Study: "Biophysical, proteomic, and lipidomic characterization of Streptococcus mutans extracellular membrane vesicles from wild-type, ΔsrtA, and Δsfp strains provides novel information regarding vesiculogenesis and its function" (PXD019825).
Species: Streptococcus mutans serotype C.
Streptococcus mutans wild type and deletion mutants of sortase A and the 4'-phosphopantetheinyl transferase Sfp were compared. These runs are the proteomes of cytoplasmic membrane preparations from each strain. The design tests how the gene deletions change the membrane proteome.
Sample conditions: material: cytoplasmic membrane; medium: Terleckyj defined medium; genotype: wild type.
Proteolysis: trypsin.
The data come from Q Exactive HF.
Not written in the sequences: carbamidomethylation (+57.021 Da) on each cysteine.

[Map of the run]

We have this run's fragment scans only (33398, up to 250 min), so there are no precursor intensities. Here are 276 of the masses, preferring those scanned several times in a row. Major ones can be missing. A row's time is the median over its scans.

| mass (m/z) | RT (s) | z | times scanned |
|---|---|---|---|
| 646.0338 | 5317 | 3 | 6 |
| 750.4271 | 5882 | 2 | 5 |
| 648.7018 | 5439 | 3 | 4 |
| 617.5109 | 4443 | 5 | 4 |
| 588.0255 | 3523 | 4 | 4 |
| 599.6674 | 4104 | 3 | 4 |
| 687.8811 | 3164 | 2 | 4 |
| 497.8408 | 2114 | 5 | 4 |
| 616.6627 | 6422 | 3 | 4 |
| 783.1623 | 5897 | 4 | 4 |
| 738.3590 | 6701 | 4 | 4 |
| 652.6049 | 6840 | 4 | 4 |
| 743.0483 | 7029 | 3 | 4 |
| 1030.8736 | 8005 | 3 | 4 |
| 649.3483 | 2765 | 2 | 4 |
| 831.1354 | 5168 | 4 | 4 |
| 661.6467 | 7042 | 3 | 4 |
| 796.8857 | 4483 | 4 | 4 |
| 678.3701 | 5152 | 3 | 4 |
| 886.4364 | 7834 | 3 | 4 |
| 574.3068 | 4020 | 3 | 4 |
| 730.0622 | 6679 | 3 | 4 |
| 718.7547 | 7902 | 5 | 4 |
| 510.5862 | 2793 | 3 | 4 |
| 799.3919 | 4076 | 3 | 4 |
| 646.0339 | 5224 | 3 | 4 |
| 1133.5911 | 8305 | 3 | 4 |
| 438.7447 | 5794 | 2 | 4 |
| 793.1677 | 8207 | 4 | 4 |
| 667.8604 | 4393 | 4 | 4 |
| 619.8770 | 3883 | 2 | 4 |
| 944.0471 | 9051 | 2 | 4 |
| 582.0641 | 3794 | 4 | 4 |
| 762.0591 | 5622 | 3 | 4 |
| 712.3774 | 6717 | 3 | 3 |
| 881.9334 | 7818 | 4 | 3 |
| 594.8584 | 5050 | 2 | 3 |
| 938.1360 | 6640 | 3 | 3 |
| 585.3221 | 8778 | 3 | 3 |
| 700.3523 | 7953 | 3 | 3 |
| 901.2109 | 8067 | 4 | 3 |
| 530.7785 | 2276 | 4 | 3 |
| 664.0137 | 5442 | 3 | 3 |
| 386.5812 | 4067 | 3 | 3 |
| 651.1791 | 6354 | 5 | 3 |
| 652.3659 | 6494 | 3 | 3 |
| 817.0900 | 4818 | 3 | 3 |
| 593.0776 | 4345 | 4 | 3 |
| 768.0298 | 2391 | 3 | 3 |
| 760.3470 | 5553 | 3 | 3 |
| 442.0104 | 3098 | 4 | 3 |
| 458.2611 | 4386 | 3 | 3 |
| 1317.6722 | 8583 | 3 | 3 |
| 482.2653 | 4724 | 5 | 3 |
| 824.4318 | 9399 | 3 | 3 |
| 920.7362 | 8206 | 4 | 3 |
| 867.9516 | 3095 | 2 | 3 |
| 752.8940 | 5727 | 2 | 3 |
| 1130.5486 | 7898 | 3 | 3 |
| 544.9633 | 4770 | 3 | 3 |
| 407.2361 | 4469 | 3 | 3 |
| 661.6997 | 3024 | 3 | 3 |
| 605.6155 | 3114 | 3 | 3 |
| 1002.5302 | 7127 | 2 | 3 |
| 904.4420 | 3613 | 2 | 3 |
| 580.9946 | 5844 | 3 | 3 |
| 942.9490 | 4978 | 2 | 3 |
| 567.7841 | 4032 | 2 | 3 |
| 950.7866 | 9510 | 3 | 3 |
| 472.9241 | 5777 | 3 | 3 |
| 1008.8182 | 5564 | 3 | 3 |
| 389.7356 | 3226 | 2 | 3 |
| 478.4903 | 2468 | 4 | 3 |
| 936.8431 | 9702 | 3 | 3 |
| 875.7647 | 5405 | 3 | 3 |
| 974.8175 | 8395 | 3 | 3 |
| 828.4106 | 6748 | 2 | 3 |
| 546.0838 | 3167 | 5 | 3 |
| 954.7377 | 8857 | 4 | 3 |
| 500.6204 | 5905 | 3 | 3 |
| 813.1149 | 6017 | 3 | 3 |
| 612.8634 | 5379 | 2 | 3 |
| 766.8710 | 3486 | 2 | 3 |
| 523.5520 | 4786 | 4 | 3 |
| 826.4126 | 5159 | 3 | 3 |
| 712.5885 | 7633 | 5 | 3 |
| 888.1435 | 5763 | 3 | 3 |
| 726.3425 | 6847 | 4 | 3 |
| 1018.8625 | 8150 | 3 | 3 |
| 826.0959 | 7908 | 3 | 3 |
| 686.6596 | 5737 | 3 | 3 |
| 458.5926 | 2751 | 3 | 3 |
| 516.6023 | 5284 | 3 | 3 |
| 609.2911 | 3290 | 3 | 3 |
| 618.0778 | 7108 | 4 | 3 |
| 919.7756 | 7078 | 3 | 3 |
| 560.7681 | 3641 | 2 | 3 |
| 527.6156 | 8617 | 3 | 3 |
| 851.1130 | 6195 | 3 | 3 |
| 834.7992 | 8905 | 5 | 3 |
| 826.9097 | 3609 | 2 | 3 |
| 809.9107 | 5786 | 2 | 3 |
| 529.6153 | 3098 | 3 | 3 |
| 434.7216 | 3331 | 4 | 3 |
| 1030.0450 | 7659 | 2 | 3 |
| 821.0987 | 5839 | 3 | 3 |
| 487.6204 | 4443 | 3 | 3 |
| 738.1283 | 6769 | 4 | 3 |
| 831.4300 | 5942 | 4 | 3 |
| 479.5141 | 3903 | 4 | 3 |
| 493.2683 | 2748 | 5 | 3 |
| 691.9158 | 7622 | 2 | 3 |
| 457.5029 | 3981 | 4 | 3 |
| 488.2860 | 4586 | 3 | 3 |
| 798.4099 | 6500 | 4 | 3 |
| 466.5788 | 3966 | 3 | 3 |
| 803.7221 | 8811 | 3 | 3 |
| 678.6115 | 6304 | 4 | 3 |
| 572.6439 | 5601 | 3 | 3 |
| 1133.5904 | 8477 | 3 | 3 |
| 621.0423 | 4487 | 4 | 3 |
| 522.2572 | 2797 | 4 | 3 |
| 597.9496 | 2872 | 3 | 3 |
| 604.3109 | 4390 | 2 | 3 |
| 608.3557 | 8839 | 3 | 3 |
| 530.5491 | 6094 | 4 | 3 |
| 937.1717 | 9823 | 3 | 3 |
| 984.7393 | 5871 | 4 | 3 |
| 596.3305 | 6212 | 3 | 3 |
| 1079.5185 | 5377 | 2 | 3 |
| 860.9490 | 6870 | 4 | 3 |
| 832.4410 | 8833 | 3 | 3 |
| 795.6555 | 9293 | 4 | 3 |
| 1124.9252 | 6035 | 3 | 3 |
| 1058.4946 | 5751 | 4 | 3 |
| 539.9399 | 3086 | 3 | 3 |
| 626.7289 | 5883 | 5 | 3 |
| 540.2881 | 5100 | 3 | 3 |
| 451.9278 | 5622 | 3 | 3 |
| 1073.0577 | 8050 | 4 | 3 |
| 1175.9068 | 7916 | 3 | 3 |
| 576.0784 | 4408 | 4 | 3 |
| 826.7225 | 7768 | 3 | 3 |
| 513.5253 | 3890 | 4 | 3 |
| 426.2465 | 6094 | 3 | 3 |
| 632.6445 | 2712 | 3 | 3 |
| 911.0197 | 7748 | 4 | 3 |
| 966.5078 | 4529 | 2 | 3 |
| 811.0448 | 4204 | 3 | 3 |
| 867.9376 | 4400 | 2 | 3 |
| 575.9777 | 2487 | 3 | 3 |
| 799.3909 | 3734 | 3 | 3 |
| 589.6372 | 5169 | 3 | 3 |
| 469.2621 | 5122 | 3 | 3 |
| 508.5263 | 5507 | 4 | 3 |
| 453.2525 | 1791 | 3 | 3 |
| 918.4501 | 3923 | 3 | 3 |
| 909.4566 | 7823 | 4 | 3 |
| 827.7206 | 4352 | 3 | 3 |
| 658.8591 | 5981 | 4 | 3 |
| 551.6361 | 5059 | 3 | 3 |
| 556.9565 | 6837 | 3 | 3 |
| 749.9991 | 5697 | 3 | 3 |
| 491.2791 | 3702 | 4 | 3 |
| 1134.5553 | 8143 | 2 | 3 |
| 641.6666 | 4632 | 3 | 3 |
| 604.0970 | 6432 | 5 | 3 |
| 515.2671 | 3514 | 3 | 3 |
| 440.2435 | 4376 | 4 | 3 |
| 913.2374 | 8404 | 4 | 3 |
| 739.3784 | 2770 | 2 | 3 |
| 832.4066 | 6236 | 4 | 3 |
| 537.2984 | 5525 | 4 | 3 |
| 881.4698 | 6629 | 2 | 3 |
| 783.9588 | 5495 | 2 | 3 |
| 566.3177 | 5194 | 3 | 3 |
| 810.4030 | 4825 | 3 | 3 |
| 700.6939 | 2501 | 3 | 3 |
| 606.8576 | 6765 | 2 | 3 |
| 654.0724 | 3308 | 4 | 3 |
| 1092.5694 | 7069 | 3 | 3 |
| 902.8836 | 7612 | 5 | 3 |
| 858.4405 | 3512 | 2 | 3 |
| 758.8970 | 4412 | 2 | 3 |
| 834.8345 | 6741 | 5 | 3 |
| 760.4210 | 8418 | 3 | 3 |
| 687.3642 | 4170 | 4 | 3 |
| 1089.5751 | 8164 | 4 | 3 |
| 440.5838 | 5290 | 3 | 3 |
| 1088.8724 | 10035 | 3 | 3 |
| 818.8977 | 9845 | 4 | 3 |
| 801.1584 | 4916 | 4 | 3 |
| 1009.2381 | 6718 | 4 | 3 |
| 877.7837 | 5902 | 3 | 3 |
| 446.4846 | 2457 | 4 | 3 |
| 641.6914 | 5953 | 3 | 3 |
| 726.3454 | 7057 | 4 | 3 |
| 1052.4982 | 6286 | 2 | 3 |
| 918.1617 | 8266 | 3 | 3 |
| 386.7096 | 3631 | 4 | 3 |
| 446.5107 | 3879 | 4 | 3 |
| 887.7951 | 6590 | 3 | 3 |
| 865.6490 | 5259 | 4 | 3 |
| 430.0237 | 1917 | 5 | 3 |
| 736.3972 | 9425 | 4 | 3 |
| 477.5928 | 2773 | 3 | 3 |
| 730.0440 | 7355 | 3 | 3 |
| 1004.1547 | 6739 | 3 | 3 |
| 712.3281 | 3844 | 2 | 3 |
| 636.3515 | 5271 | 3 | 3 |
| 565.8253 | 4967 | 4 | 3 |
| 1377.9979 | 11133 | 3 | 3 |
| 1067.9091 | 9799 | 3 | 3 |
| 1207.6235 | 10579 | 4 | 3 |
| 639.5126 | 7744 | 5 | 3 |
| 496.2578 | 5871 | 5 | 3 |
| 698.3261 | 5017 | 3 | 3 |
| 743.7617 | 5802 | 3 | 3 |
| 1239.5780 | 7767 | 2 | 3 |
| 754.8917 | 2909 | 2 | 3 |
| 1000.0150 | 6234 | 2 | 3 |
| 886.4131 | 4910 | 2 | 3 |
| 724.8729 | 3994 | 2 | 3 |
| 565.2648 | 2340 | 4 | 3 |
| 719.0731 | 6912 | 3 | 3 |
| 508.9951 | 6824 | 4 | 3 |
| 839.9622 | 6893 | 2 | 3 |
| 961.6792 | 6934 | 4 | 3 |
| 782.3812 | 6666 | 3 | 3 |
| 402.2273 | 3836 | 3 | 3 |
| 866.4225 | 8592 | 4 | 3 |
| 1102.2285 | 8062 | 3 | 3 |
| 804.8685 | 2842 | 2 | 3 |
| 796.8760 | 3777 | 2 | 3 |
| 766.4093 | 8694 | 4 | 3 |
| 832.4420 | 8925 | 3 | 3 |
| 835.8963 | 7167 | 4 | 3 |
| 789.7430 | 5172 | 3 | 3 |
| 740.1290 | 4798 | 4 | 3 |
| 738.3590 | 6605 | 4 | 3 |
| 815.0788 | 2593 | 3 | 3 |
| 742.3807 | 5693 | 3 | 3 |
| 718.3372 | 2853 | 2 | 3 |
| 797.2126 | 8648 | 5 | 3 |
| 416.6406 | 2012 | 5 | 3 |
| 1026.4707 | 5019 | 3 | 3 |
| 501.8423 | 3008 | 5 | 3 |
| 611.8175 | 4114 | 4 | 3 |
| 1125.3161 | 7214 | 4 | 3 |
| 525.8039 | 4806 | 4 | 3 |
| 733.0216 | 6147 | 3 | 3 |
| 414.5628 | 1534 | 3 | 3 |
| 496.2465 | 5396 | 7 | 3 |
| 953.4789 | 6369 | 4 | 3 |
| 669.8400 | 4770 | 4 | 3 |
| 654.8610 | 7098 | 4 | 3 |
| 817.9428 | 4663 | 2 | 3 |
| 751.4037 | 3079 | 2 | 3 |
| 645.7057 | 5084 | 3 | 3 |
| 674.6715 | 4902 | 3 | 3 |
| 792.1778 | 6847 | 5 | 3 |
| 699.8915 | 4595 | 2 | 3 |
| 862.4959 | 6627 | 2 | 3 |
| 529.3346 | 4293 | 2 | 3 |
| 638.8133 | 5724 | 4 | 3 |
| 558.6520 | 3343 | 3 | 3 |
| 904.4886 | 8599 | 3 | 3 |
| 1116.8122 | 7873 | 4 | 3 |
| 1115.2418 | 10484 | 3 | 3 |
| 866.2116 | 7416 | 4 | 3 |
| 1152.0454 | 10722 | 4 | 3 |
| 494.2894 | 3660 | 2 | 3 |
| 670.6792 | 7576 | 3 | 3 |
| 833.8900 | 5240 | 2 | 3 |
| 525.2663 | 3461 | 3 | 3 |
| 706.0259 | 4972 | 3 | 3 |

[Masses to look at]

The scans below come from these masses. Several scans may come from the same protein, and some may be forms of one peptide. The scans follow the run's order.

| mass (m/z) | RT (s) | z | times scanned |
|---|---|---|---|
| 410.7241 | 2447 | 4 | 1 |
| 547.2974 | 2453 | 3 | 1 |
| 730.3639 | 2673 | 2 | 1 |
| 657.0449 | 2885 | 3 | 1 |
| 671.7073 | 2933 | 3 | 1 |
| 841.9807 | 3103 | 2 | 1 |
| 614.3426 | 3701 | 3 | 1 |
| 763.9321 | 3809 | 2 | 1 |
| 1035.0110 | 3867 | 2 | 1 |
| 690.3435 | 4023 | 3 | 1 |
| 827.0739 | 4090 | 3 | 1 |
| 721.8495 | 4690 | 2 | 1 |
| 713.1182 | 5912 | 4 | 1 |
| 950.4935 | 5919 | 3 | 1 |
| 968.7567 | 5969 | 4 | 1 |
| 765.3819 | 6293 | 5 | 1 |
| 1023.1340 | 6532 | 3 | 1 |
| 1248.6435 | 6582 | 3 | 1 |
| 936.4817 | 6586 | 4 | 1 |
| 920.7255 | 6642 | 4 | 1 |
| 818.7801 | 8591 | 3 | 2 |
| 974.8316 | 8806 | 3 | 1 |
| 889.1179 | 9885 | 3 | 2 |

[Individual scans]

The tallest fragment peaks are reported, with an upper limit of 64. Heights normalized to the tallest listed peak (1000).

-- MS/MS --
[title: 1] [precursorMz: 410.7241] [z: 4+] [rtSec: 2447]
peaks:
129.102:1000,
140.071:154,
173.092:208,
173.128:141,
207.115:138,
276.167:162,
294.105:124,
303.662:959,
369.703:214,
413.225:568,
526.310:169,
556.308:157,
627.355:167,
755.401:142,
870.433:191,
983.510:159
Fragment annotation: {"y2": 276.167, "y3": 413.225, "y3(2+)": 207.115, "y4": 526.310, "y5": 627.355, "y6": 755.401, "y7": 870.433, "y8": 983.510, "y9(2+)": 556.308, "y6-17(2+)": 369.703}
Putative IDs:
#1 QTVAEKLDQTLHTR: 0.99

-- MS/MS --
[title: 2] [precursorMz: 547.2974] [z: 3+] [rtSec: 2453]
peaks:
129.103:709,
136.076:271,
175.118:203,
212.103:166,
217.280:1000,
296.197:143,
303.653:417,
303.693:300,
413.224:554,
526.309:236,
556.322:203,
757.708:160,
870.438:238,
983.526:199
The same neutral mass as scan 1, in a different charge state and at about the same time. Recurring here: scan 1's y3, y4, y7 and y8.
Fragment annotation: {"y1": 175.118, "y3": 413.224, "y4": 526.309, "y7": 870.438, "y8": 983.526, "b2-18": 212.103}
Putative IDs:
#1 QTVAEKLDQTLHTR: 0.90

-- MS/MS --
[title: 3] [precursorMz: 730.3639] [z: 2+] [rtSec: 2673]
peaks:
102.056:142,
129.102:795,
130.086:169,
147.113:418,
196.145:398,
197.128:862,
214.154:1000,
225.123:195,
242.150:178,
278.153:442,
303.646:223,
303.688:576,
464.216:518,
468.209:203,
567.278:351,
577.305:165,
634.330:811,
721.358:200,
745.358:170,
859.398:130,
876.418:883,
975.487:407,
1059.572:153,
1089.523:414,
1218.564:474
Fragment annotation: {"y1": 147.113, "y2": 278.153, "y4": 464.216, "y5": 577.305, "y6": 634.330, "y8": 876.418, "y9": 975.487, "y10": 1089.523, "y11": 1218.564, "b2": 242.150, "y1-18": 129.102, "y1-17": 130.086, "y7-17": 745.358, "y8-17": 859.398, "b2-17": 225.123, "b4-17": 468.209, "b5-17": 567.278, "a2": 214.154, "prec-18(2+)": 721.358, "Imm-E": 102.056}
Putative IDs:
#1 QLENVNQGLGEMK: 0.99

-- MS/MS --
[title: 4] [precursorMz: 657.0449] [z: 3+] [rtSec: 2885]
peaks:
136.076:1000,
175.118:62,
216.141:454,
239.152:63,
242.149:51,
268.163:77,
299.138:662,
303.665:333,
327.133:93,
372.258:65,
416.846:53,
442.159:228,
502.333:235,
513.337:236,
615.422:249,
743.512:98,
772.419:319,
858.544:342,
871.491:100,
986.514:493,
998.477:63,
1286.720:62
Fragment annotation: {"y1": 175.118, "y4": 502.333, "y5": 615.422, "y6": 743.512, "y6(2+)": 372.258, "y7": 858.544, "y11": 1286.720, "b2-18": 239.152}
Putative IDs:
#1 KQLNQASNNIDKLLITR: 0.90
Another precursor seems to contribute: YYDVDGSPVAVK (2+, m/z 656.82): b2 327.133, b3 442.159, y5 513.337, y8 772.419, y9 871.491, y10 986.514

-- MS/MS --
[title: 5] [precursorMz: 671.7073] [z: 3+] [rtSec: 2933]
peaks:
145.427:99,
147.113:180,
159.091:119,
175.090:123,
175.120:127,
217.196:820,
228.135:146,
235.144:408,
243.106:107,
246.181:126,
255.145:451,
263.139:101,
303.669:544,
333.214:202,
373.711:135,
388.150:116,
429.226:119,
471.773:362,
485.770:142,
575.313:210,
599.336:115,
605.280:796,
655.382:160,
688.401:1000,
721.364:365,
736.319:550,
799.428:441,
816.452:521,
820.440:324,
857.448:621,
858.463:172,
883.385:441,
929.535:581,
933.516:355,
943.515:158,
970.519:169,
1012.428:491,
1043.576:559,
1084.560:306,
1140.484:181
Fragment annotation: {"y1": 147.113, "y2": 246.181, "y3": 333.214, "y5": 575.313, "y6": 688.401, "y7": 816.452, "y8": 929.535, "y9": 1043.576, "b7": 857.448, "b7(2+)": 429.226, "b8": 970.519, "b8(2+)": 485.770, "b9": 1084.560, "b10(2+)": 599.336, "y7-17": 799.428, "int. IN": 228.135}
Putative IDs:
#1 SDKRLEQINLQLNQSVK: 0.99
Another precursor seems to contribute: AMQEFMGNMQR (2+, m/z 671.79): y1 175.120, y5 605.280, y6 736.319, y7 883.385, y8 1012.428, y9 1140.484

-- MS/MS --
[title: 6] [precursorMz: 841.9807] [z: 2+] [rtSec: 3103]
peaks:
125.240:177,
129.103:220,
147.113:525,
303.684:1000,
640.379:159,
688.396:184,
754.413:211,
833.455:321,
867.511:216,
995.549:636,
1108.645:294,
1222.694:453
Relative to scan 5, this peptide measures about 330.15 Da lighter. Recurring here: scan 5's y1 and y6. Moved by the same mass: that scan's b8 to 640.379 (b5 here), b9 to 754.413 (b6 here).
Fragment annotation: {"y1": 147.113, "y6": 688.396, "b5": 640.379, "b6": 754.413, "b7": 867.511, "b8": 995.549, "b9": 1108.645, "b10": 1222.694, "y1-18": 129.103, "prec-17(2+)": 833.455}
Putative IDs:
#1 RLEQINLQLNQSVK: 0.99

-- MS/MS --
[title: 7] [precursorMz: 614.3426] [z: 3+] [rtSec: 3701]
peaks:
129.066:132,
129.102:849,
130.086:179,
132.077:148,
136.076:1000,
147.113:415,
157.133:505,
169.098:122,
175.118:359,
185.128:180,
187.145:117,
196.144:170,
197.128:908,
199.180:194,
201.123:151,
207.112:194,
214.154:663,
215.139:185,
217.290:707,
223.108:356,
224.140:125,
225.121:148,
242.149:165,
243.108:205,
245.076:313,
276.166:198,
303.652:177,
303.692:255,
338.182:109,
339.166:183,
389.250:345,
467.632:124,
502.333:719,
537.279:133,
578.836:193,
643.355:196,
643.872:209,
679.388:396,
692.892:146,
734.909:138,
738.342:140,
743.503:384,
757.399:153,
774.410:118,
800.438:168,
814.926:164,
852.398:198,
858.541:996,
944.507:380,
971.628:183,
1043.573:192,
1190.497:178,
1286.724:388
Against scan 4, the neutral mass is about 128.11 Da lighter. Shared peaks include that scan's y1, y4, y6, y7 and y11.
Fragment annotation: {"y1": 175.118, "y2": 276.166, "y3": 389.250, "y4": 502.333, "y6": 743.503, "y7": 858.541, "y8": 971.628, "y11": 1286.724, "y11(2+)": 643.872, "y12(2+)": 679.388, "y14(2+)": 800.438, "b2": 242.149, "y13-17(2+)": 734.909, "b2-18": 224.140, "b2-17": 225.121, "b3-18": 338.182, "b3-17": 339.166, "b5-18": 537.279, "b7-18": 738.342, "b8-18": 852.398, "a2": 214.154, "int. IT-28": 187.145, "int. IT-18": 197.128, "int. IT": 215.139, "int. NQ": 243.108}
Putative IDs:
#1 QLNQASNNIDKLLITR: 0.90

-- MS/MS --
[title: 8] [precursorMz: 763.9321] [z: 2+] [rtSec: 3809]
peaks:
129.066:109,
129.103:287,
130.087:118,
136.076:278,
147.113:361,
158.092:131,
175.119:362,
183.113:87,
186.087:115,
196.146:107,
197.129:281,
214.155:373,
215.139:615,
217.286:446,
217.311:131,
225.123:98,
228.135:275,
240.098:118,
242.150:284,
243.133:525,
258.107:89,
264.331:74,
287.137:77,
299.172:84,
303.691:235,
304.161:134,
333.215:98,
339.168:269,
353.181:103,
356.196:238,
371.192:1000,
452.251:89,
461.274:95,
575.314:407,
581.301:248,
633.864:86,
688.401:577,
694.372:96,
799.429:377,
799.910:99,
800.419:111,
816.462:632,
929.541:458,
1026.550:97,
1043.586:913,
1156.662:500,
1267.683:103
Against scan 5, the neutral mass is about 486.25 Da lighter. Shared peaks include that scan's y1, y3, y5, y6, y7, y8 and y9. Moved by the same mass: that scan's b7 to 371.192 (b3 here).
Fragment annotation: {"y1": 147.113, "y3": 333.215, "y4": 461.274, "y5": 575.314, "y6": 688.401, "y7": 816.462, "y8": 929.541, "y9": 1043.586, "y10": 1156.662, "b2": 243.133, "b3": 371.192, "y1-18": 129.103, "y1-17": 130.087, "y7-17": 799.429, "y9-17": 1026.550, "y11-17": 1267.683, "y11-18(2+)": 633.864, "b2-18": 225.123, "b3-18": 353.181, "b5-17": 581.301, "b6-17": 694.372, "a2": 215.139, "int. QI-28": 214.155, "int. IN": 228.135, "int. EQ-18": 240.098, "int. QI": 242.150, "int. EQ": 258.107, "int. QIN": 356.196}
Putative IDs:
#1 LEQINLQLNQSVK: 0.99

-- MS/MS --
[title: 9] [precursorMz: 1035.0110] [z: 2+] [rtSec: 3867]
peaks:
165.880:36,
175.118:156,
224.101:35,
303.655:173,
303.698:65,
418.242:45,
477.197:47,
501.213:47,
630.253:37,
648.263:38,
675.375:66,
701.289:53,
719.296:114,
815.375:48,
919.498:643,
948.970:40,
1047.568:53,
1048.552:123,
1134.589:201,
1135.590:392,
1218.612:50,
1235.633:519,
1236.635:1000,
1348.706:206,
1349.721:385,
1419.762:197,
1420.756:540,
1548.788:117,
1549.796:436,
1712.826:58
Fragment annotation: {"y1": 175.118, "y10": 1235.633, "y11": 1348.706, "y8-17": 1047.568, "y10-17": 1218.612}
Putative IDs:
#1 LEDAYELGNKEQIDLYR: 0.60

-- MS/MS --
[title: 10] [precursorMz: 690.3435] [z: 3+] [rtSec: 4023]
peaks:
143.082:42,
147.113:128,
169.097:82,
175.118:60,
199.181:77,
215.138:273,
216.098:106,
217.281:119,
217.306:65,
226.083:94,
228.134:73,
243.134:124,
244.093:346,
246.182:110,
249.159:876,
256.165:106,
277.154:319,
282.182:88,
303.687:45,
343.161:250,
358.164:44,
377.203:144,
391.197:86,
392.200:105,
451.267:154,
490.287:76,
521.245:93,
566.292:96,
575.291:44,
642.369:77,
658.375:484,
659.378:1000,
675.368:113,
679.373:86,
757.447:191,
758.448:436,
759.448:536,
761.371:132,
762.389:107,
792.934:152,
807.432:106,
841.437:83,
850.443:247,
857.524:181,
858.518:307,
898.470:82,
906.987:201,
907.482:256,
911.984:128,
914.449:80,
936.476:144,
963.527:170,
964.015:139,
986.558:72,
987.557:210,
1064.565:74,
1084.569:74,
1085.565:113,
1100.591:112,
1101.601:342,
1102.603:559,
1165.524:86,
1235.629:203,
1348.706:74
Fragment annotation: {"y1": 175.118, "y3": 451.267, "y4": 566.292, "y5": 679.373, "y6": 807.432, "y7": 936.476, "y8": 1064.565, "y10": 1235.629, "y11": 1348.706, "b2": 243.134, "b3": 358.164, "a2": 215.138}
Putative IDs:
#1 LEDAYELGNKEQIDLYR: 0.90

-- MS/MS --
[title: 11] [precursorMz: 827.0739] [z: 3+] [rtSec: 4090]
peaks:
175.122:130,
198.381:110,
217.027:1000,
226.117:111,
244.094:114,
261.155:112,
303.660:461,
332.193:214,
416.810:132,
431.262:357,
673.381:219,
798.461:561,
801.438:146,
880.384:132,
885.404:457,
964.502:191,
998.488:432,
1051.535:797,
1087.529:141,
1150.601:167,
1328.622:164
Fragment annotation: {"y2": 261.155, "y3": 332.193, "y4": 431.262, "y6": 673.381, "y7": 801.438, "y8": 964.502, "y9": 1051.535, "y10": 1150.601, "b8": 885.404, "b9": 998.488, "b12": 1328.622, "int. DQ": 244.094}
Putative IDs:
#1 KLDNNADNLSDQVSYQLEVANK isolated at M+1: 0.85

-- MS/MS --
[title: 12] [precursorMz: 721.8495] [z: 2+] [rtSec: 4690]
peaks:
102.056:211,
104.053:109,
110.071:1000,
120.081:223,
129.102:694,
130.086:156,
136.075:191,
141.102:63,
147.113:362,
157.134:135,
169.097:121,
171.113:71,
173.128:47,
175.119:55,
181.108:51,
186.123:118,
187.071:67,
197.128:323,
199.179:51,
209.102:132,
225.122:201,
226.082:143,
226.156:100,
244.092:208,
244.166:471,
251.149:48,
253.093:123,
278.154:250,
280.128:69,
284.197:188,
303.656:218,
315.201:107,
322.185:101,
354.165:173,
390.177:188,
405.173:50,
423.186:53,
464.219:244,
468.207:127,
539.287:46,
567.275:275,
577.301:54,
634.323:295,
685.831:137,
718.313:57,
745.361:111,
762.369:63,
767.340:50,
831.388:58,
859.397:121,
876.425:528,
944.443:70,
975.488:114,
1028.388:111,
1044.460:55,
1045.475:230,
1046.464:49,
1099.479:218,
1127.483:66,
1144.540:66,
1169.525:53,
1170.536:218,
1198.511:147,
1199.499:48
Relative to scan 3, the neutral mass is about 17.03 Da lighter. The peaks in common include that scan's y1, y2, y4, y5, y6, y8 and y9. Moved by the same mass: that scan's b2 to 225.122.
Fragment annotation: {"y1": 147.113, "y2": 278.154, "y4": 464.219, "y5": 577.301, "y6": 634.323, "y7": 762.369, "y8": 876.425, "y9": 975.488, "b2": 225.122, "b3": 354.165, "b4": 468.207, "b5": 567.275, "y1-18": 129.102, "y1-17": 130.086, "y7-17": 745.361, "y8-17": 859.397, "a2": 197.128, "Imm-E": 102.056, "Imm-M": 104.053}
Putative IDs:
#1 [Gln->pyro-Glu]-QLENVNQGLGEMK: 0.99

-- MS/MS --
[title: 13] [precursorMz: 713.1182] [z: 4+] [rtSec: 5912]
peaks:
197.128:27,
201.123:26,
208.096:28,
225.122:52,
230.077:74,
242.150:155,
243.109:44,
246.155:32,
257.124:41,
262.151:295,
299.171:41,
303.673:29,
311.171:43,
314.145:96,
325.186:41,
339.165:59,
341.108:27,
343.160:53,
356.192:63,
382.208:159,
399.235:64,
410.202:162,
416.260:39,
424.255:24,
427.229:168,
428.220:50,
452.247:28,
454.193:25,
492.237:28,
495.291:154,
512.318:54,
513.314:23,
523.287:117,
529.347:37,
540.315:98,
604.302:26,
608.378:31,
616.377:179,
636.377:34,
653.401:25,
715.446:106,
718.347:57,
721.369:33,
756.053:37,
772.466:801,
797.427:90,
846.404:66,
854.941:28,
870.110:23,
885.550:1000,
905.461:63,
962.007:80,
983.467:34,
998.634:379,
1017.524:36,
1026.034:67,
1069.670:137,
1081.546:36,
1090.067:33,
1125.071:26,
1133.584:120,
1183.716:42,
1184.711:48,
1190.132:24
Fragment annotation: {"y2": 262.151, "y5": 604.302, "y6": 718.347, "y7": 846.404, "y8": 983.467, "y8(2+)": 492.237, "y13(2+)": 797.427, "y14(2+)": 854.941, "y15(2+)": 905.461, "y16(2+)": 962.007, "y17(2+)": 1026.034, "y18(2+)": 1090.067, "y19(2+)": 1133.584, "y19(3+)": 756.053, "y20(2+)": 1190.132, "y22(3+)": 870.110, "b2": 242.150, "b3": 356.192, "y17-17(2+)": 1017.524, "y18-17(2+)": 1081.546, "y19-17(2+)": 1125.071, "b2-17": 225.122, "b3-17": 339.165, "b4-17": 454.193, "int. NDL": 343.160, "int. LRE": 399.235}
Putative IDs:
#1 LQNDLSQQLTDLREVLHQNLNDSR: 0.99
Another precursor seems to contribute: LGANAILGVSIAVAR (2+, m/z 712.93): y2 246.155, y4 416.260, b5 427.229, y5 529.347, b6 540.315, y6 616.377, b7 653.401, y7 715.446, y8 772.466, y9 885.550, y10 998.634, y11 1069.670, y12 1183.716

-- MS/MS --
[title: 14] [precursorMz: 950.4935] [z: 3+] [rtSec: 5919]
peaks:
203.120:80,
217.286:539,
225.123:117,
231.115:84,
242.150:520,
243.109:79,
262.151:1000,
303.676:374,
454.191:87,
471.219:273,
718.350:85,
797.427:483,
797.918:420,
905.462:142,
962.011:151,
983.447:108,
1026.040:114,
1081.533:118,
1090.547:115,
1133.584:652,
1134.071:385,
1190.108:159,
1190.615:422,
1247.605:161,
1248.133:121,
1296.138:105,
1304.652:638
The same neutral mass as scan 13, at another charge and at about the same time. The peaks in common include that scan's y6, y8, y13(2+), y15(2+), y16(2+), y17(2+), y19(2+) and y20(2+).
Fragment annotation: {"y2": 262.151, "y6": 718.350, "y8": 983.447, "y13(2+)": 797.427, "y15(2+)": 905.462, "y16(2+)": 962.011, "y17(2+)": 1026.040, "y19(2+)": 1133.584, "y20(2+)": 1190.108, "y22(2+)": 1304.652, "b2": 242.150, "b4": 471.219, "y18-17(2+)": 1081.533, "y22-17(2+)": 1296.138, "b2-17": 225.123, "b4-17": 454.191, "int. QN": 243.109, "y20(2+) iso1": 1190.615}
Putative IDs:
#1 LQNDLSQQLTDLREVLHQNLNDSR: 0.90

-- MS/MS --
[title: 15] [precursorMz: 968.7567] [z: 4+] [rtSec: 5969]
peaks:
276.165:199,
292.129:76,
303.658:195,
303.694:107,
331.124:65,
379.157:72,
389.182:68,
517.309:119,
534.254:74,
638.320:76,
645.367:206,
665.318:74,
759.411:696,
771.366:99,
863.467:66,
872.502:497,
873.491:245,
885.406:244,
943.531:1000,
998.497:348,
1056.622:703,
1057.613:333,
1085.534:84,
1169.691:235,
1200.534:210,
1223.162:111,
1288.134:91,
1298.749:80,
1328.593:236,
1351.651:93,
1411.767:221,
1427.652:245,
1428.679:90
Fragment annotation: {"y2": 276.165, "y4": 517.309, "y5": 645.367, "y6": 759.411, "y7": 872.502, "y8": 943.531, "y9": 1056.622, "y10": 1169.691, "b7": 771.366, "b8": 885.406, "b9": 998.497, "b10": 1085.534, "b11": 1200.534, "b12": 1328.593, "b13": 1427.652, "b24(2+)": 1351.651, "b6-18": 638.320, "b10-18(2+)": 534.254, "int. YQ": 292.129, "int. SDQ": 331.124}
Putative IDs:
#1 KLDNNADNLSDQVSYQLEVANKNQLLAINQQLTR isolated at M+1: 0.90

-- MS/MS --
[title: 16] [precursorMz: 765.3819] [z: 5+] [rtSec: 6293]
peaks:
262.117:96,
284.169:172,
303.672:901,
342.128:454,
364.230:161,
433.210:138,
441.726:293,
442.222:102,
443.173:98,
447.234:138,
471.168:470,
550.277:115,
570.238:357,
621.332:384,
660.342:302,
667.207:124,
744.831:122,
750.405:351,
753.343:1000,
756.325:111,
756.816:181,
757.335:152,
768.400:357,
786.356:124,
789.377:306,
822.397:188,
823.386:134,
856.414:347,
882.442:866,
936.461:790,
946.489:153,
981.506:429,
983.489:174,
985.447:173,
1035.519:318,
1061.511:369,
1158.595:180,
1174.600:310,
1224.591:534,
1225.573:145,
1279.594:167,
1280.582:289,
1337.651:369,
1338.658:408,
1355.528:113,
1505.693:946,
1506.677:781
Fragment annotation: none
Putative IDs: unknown

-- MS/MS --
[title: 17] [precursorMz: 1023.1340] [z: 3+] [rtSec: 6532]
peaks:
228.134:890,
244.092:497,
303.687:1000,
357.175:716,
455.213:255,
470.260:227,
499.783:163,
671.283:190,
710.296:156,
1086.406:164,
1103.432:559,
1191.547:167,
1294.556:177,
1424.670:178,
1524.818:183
Fragment annotation: {"y10": 1103.432, "b2": 228.134, "b3": 357.175, "b4": 470.260, "y2-18": 244.092, "y10-17": 1086.406, "int. PLED": 455.213}
Putative IDs:
#1 NIELYEDENTKSVLDLSPLEDEGSNEN isolated at M+1: 0.50
#2 NIELYEDEN[Deamidated]TKSVLDLSPLEDEGSNEN: 0.05

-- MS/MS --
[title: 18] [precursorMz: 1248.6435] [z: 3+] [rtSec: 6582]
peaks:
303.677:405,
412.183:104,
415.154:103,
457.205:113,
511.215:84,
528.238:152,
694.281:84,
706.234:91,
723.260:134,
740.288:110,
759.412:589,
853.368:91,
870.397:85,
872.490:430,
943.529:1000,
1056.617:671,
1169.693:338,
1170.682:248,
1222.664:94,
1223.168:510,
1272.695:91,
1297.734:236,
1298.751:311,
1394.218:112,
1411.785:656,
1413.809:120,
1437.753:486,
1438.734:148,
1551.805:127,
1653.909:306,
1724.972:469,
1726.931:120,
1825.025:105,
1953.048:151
Fragment annotation: {"y6": 759.412, "y7": 872.490, "y8": 943.529, "y9": 1056.617, "y10": 1169.693, "y11": 1297.734, "y12": 1411.785, "y14": 1653.909, "y15": 1724.972, "y21(2+)": 1222.664, "b4": 457.205, "b5": 528.238, "b8": 870.397, "b5-17": 511.215, "b7-17": 740.288, "b8-17": 853.368, "int. DNNA": 415.154, "y21(2+) iso1": 1223.168}
Putative IDs:
#1 LDNNADNLSDQVSYQLEVANKNQLLAINQQLTR isolated at M+1: 0.90

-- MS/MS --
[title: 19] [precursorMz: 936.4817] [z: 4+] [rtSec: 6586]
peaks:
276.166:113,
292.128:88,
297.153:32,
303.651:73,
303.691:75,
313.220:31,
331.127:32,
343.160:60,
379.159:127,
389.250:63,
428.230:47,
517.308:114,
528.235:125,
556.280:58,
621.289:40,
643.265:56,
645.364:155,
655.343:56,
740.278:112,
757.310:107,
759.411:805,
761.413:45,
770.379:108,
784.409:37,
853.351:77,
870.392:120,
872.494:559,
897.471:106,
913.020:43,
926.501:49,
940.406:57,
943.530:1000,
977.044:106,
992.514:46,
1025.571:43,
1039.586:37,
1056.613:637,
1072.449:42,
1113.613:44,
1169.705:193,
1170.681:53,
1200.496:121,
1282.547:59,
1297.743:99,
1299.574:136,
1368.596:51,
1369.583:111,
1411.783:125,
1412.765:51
Fragment annotation: {"y2": 276.166, "y3": 389.250, "y4": 517.308, "y5": 645.364, "y6": 759.411, "y7": 872.494, "y8": 943.530, "y9": 1056.613, "y10": 1169.705, "y11": 1297.743, "y12": 1411.783, "y17(2+)": 977.044, "b3": 343.160, "b5": 528.235, "b6": 643.265, "b7": 757.310, "b8": 870.392, "b10": 1072.449, "b11": 1200.496, "b12": 1299.574, "y8-17": 926.501, "y9-17": 1039.586, "b7-17": 740.278, "b9-17": 940.406, "b12-17": 1282.547, "b13-18": 1368.596, "b13-17": 1369.583, "int. YQ": 292.128, "int. SYQ": 379.159}
Putative IDs:
#1 LDNNADNLSDQVSYQLEVANKNQLLAINQQLTR: 0.99

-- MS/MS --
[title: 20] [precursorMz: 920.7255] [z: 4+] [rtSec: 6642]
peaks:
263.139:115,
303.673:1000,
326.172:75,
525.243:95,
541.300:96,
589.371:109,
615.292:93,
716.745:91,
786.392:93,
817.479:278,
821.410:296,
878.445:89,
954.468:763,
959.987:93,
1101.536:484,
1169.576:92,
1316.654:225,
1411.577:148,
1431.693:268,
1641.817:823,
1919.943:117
Fragment annotation: {"y4": 615.292, "y7": 954.468, "y8": 1101.536, "y10": 1316.654, "y11": 1431.693, "y13": 1641.817, "y13(2+)": 821.410, "y19(2+)": 1169.576, "b7": 817.479, "int. YV": 263.139, "int. PID": 326.172, "int. PGNQQ": 525.243, "int. PIDSK": 541.300}
Putative IDs:
#1 VEYAIKLPGNQQGTYVYLPIDSKFPLENYYR isolated at M+1: 0.75
#2 VEYAIKLPGN[Deamidated]QQGTYVYLPIDSKFPLENYYR: 0.10

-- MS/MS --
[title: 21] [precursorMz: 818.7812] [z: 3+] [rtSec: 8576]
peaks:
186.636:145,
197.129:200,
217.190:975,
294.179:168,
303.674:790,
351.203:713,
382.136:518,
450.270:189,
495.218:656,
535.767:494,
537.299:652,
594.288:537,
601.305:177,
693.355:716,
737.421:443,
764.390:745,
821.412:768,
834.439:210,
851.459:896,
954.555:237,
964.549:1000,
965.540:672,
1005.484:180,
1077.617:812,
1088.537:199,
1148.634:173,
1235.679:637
Fragment annotation: {"y2": 294.179, "y3": 351.203, "y4": 450.270, "y5": 537.299, "y7": 737.421, "y8": 851.459, "y9": 964.549, "y10": 1077.617, "y12": 1235.679, "b3": 382.136, "b4": 495.218, "b5": 594.288, "b6": 693.355, "b7": 764.390, "b8": 821.412, "b10": 1005.484, "y8-17": 834.439, "b11-18": 1088.537, "b12-18(2+)": 601.305}
Putative IDs:
#1 DEHIVVAGPSTLSALLNSLSVGFK: 0.99

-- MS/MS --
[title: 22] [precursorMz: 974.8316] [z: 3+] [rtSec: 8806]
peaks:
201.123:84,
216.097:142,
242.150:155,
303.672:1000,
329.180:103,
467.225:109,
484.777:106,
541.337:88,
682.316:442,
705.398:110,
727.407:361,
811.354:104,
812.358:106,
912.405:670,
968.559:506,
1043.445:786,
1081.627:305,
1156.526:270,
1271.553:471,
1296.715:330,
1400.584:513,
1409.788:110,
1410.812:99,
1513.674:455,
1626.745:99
Fragment annotation: {"y3": 467.225, "y5": 682.316, "y6": 811.354, "y7": 912.405, "y8": 1043.445, "y9": 1156.526, "y10": 1271.553, "y11": 1400.584, "y12": 1513.674, "y13": 1626.745, "b5": 541.337, "b7": 727.407, "b9": 968.559, "b9(2+)": 484.777, "b10": 1081.627, "b12": 1296.715, "b13": 1409.788, "b13(2+)": 705.398, "int. LS": 201.123, "int. SQ": 216.097, "int. LQ": 242.150, "int. QLS": 329.180, "y6 iso1": 812.358}
Putative IDs:
#1 TRGILGELQLSQIIEDIMTESQYER: 0.99

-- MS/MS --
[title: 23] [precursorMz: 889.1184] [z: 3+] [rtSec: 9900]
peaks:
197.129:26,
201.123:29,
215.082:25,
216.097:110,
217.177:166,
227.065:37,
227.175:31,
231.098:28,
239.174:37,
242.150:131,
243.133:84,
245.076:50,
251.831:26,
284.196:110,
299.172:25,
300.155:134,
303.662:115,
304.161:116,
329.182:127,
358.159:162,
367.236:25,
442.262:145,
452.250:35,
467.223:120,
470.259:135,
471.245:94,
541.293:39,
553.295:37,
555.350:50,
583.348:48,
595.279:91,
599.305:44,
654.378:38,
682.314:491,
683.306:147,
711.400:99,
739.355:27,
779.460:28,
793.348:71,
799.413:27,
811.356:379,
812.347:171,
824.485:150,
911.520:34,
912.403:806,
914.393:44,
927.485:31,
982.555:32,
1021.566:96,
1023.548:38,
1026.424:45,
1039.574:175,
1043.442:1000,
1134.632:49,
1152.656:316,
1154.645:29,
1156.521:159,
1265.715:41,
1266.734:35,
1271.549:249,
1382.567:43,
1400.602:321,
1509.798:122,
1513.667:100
Against scan 22, the neutral mass is about 257.14 Da lighter. The peaks in common include scan 22's y5, y6, y7, y8, y9, y10, y11 and y12. Shifted by that mass: that scan's b5 to 284.196 (b3 here), b7 to 470.259 (b5 here), b10 to 824.485 (b8 here), b12 to 1039.574 (b10 here), b13 to 1152.656 (b11 here).
Fragment annotation: {"y2": 304.161, "y3": 467.223, "y4": 595.279, "y5": 682.314, "y6": 811.356, "y7": 912.403, "y8": 1043.442, "y9": 1156.521, "y10": 1271.549, "y11": 1400.602, "y12": 1513.667, "b3": 284.196, "b5": 470.259, "b6": 583.348, "b7": 711.400, "b8": 824.485, "b9": 911.520, "b10": 1039.574, "b11": 1152.656, "b14": 1509.798, "y6-18": 793.348, "y8-17": 1026.424, "b5-18": 452.250, "b10-18": 1021.566, "a5": 442.262, "a6": 555.350, "int. LS": 201.123, "int. SQ": 216.097, "int. ED-18": 227.065, "int. IL": 227.175, "int. TE": 231.098, "int. LQ": 242.150, "int. EL": 243.133, "int. ED": 245.076, "int. LGE": 300.155, "int. QLS": 329.182, "int. IED": 358.159, "int. IIED": 471.245}
Putative IDs:
#1 GILGELQLSQIIEDIMTESQYER: 0.99

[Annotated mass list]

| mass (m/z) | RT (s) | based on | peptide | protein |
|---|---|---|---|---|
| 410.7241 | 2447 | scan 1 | QTVAEKLDQTLHTR | rmuC |
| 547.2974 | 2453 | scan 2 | QTVAEKLDQTLHTR | rmuC |
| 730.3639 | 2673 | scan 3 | QLENVNQGLGEMK | rmuC |
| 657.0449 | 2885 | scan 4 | KQLNQASNNIDKLLITR | rmuC |
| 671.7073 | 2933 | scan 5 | SDKRLEQINLQLNQSVK | rmuC |
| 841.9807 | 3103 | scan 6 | RLEQINLQLNQSVK | rmuC |
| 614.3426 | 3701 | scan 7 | QLNQASNNIDKLLITR | rmuC |
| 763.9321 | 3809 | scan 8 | LEQINLQLNQSVK | rmuC |
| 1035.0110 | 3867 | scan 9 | LEDAYELGNKEQIDLYR (uncertain) | rmuC, if the peptide is right |
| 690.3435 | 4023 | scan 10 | LEDAYELGNKEQIDLYR | rmuC |
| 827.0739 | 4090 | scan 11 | KLDNNADNLSDQVSYQLEVANK isolated at M+1 | rmuC |
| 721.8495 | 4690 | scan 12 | [Gln->pyro-Glu]-QLENVNQGLGEMK | rmuC |
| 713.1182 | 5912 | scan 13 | LQNDLSQQLTDLREVLHQNLNDSR | rmuC |
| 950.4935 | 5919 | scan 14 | LQNDLSQQLTDLREVLHQNLNDSR | rmuC |
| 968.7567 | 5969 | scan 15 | KLDNNADNLSDQVSYQLEVANKNQLLAINQQLTR isolated at M+1 | rmuC |
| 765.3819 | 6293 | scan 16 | unlabelled | - |
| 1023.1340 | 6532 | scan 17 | NIELYEDENTKSVLDLSPLEDEGSNEN isolated at M+1 (uncertain) | rmuC, if the peptide is right |
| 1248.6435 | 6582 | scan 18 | LDNNADNLSDQVSYQLEVANKNQLLAINQQLTR isolated at M+1 | rmuC |
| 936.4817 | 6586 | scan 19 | LDNNADNLSDQVSYQLEVANKNQLLAINQQLTR | rmuC |
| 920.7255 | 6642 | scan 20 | VEYAIKLPGNQQGTYVYLPIDSKFPLENYYR isolated at M+1 (uncertain) | rmuC |
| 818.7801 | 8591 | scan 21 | DEHIVVAGPSTLSALLNSLSVGFK | rmuC |
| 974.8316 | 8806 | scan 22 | TRGILGELQLSQIIEDIMTESQYER | rmuC |
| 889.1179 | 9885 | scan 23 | GILGELQLSQIIEDIMTESQYER | rmuC |

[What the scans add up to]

- Scans 1, 2, 3, 4, 5, 6, 7, 8, 10, 11, 12, 13, 14, 15, 18, 19, 20, 21, 22 and 23: 16 peptides of DNA recombination protein RmuC (rmuC, A0AAX1K0M4). These scans cover residues 33-90, 93-109, 124-137, 148-160, 178-202, 214-261, 315-338 and 372-388 of its 424 residues. Scans 9 and 17 may belong here too.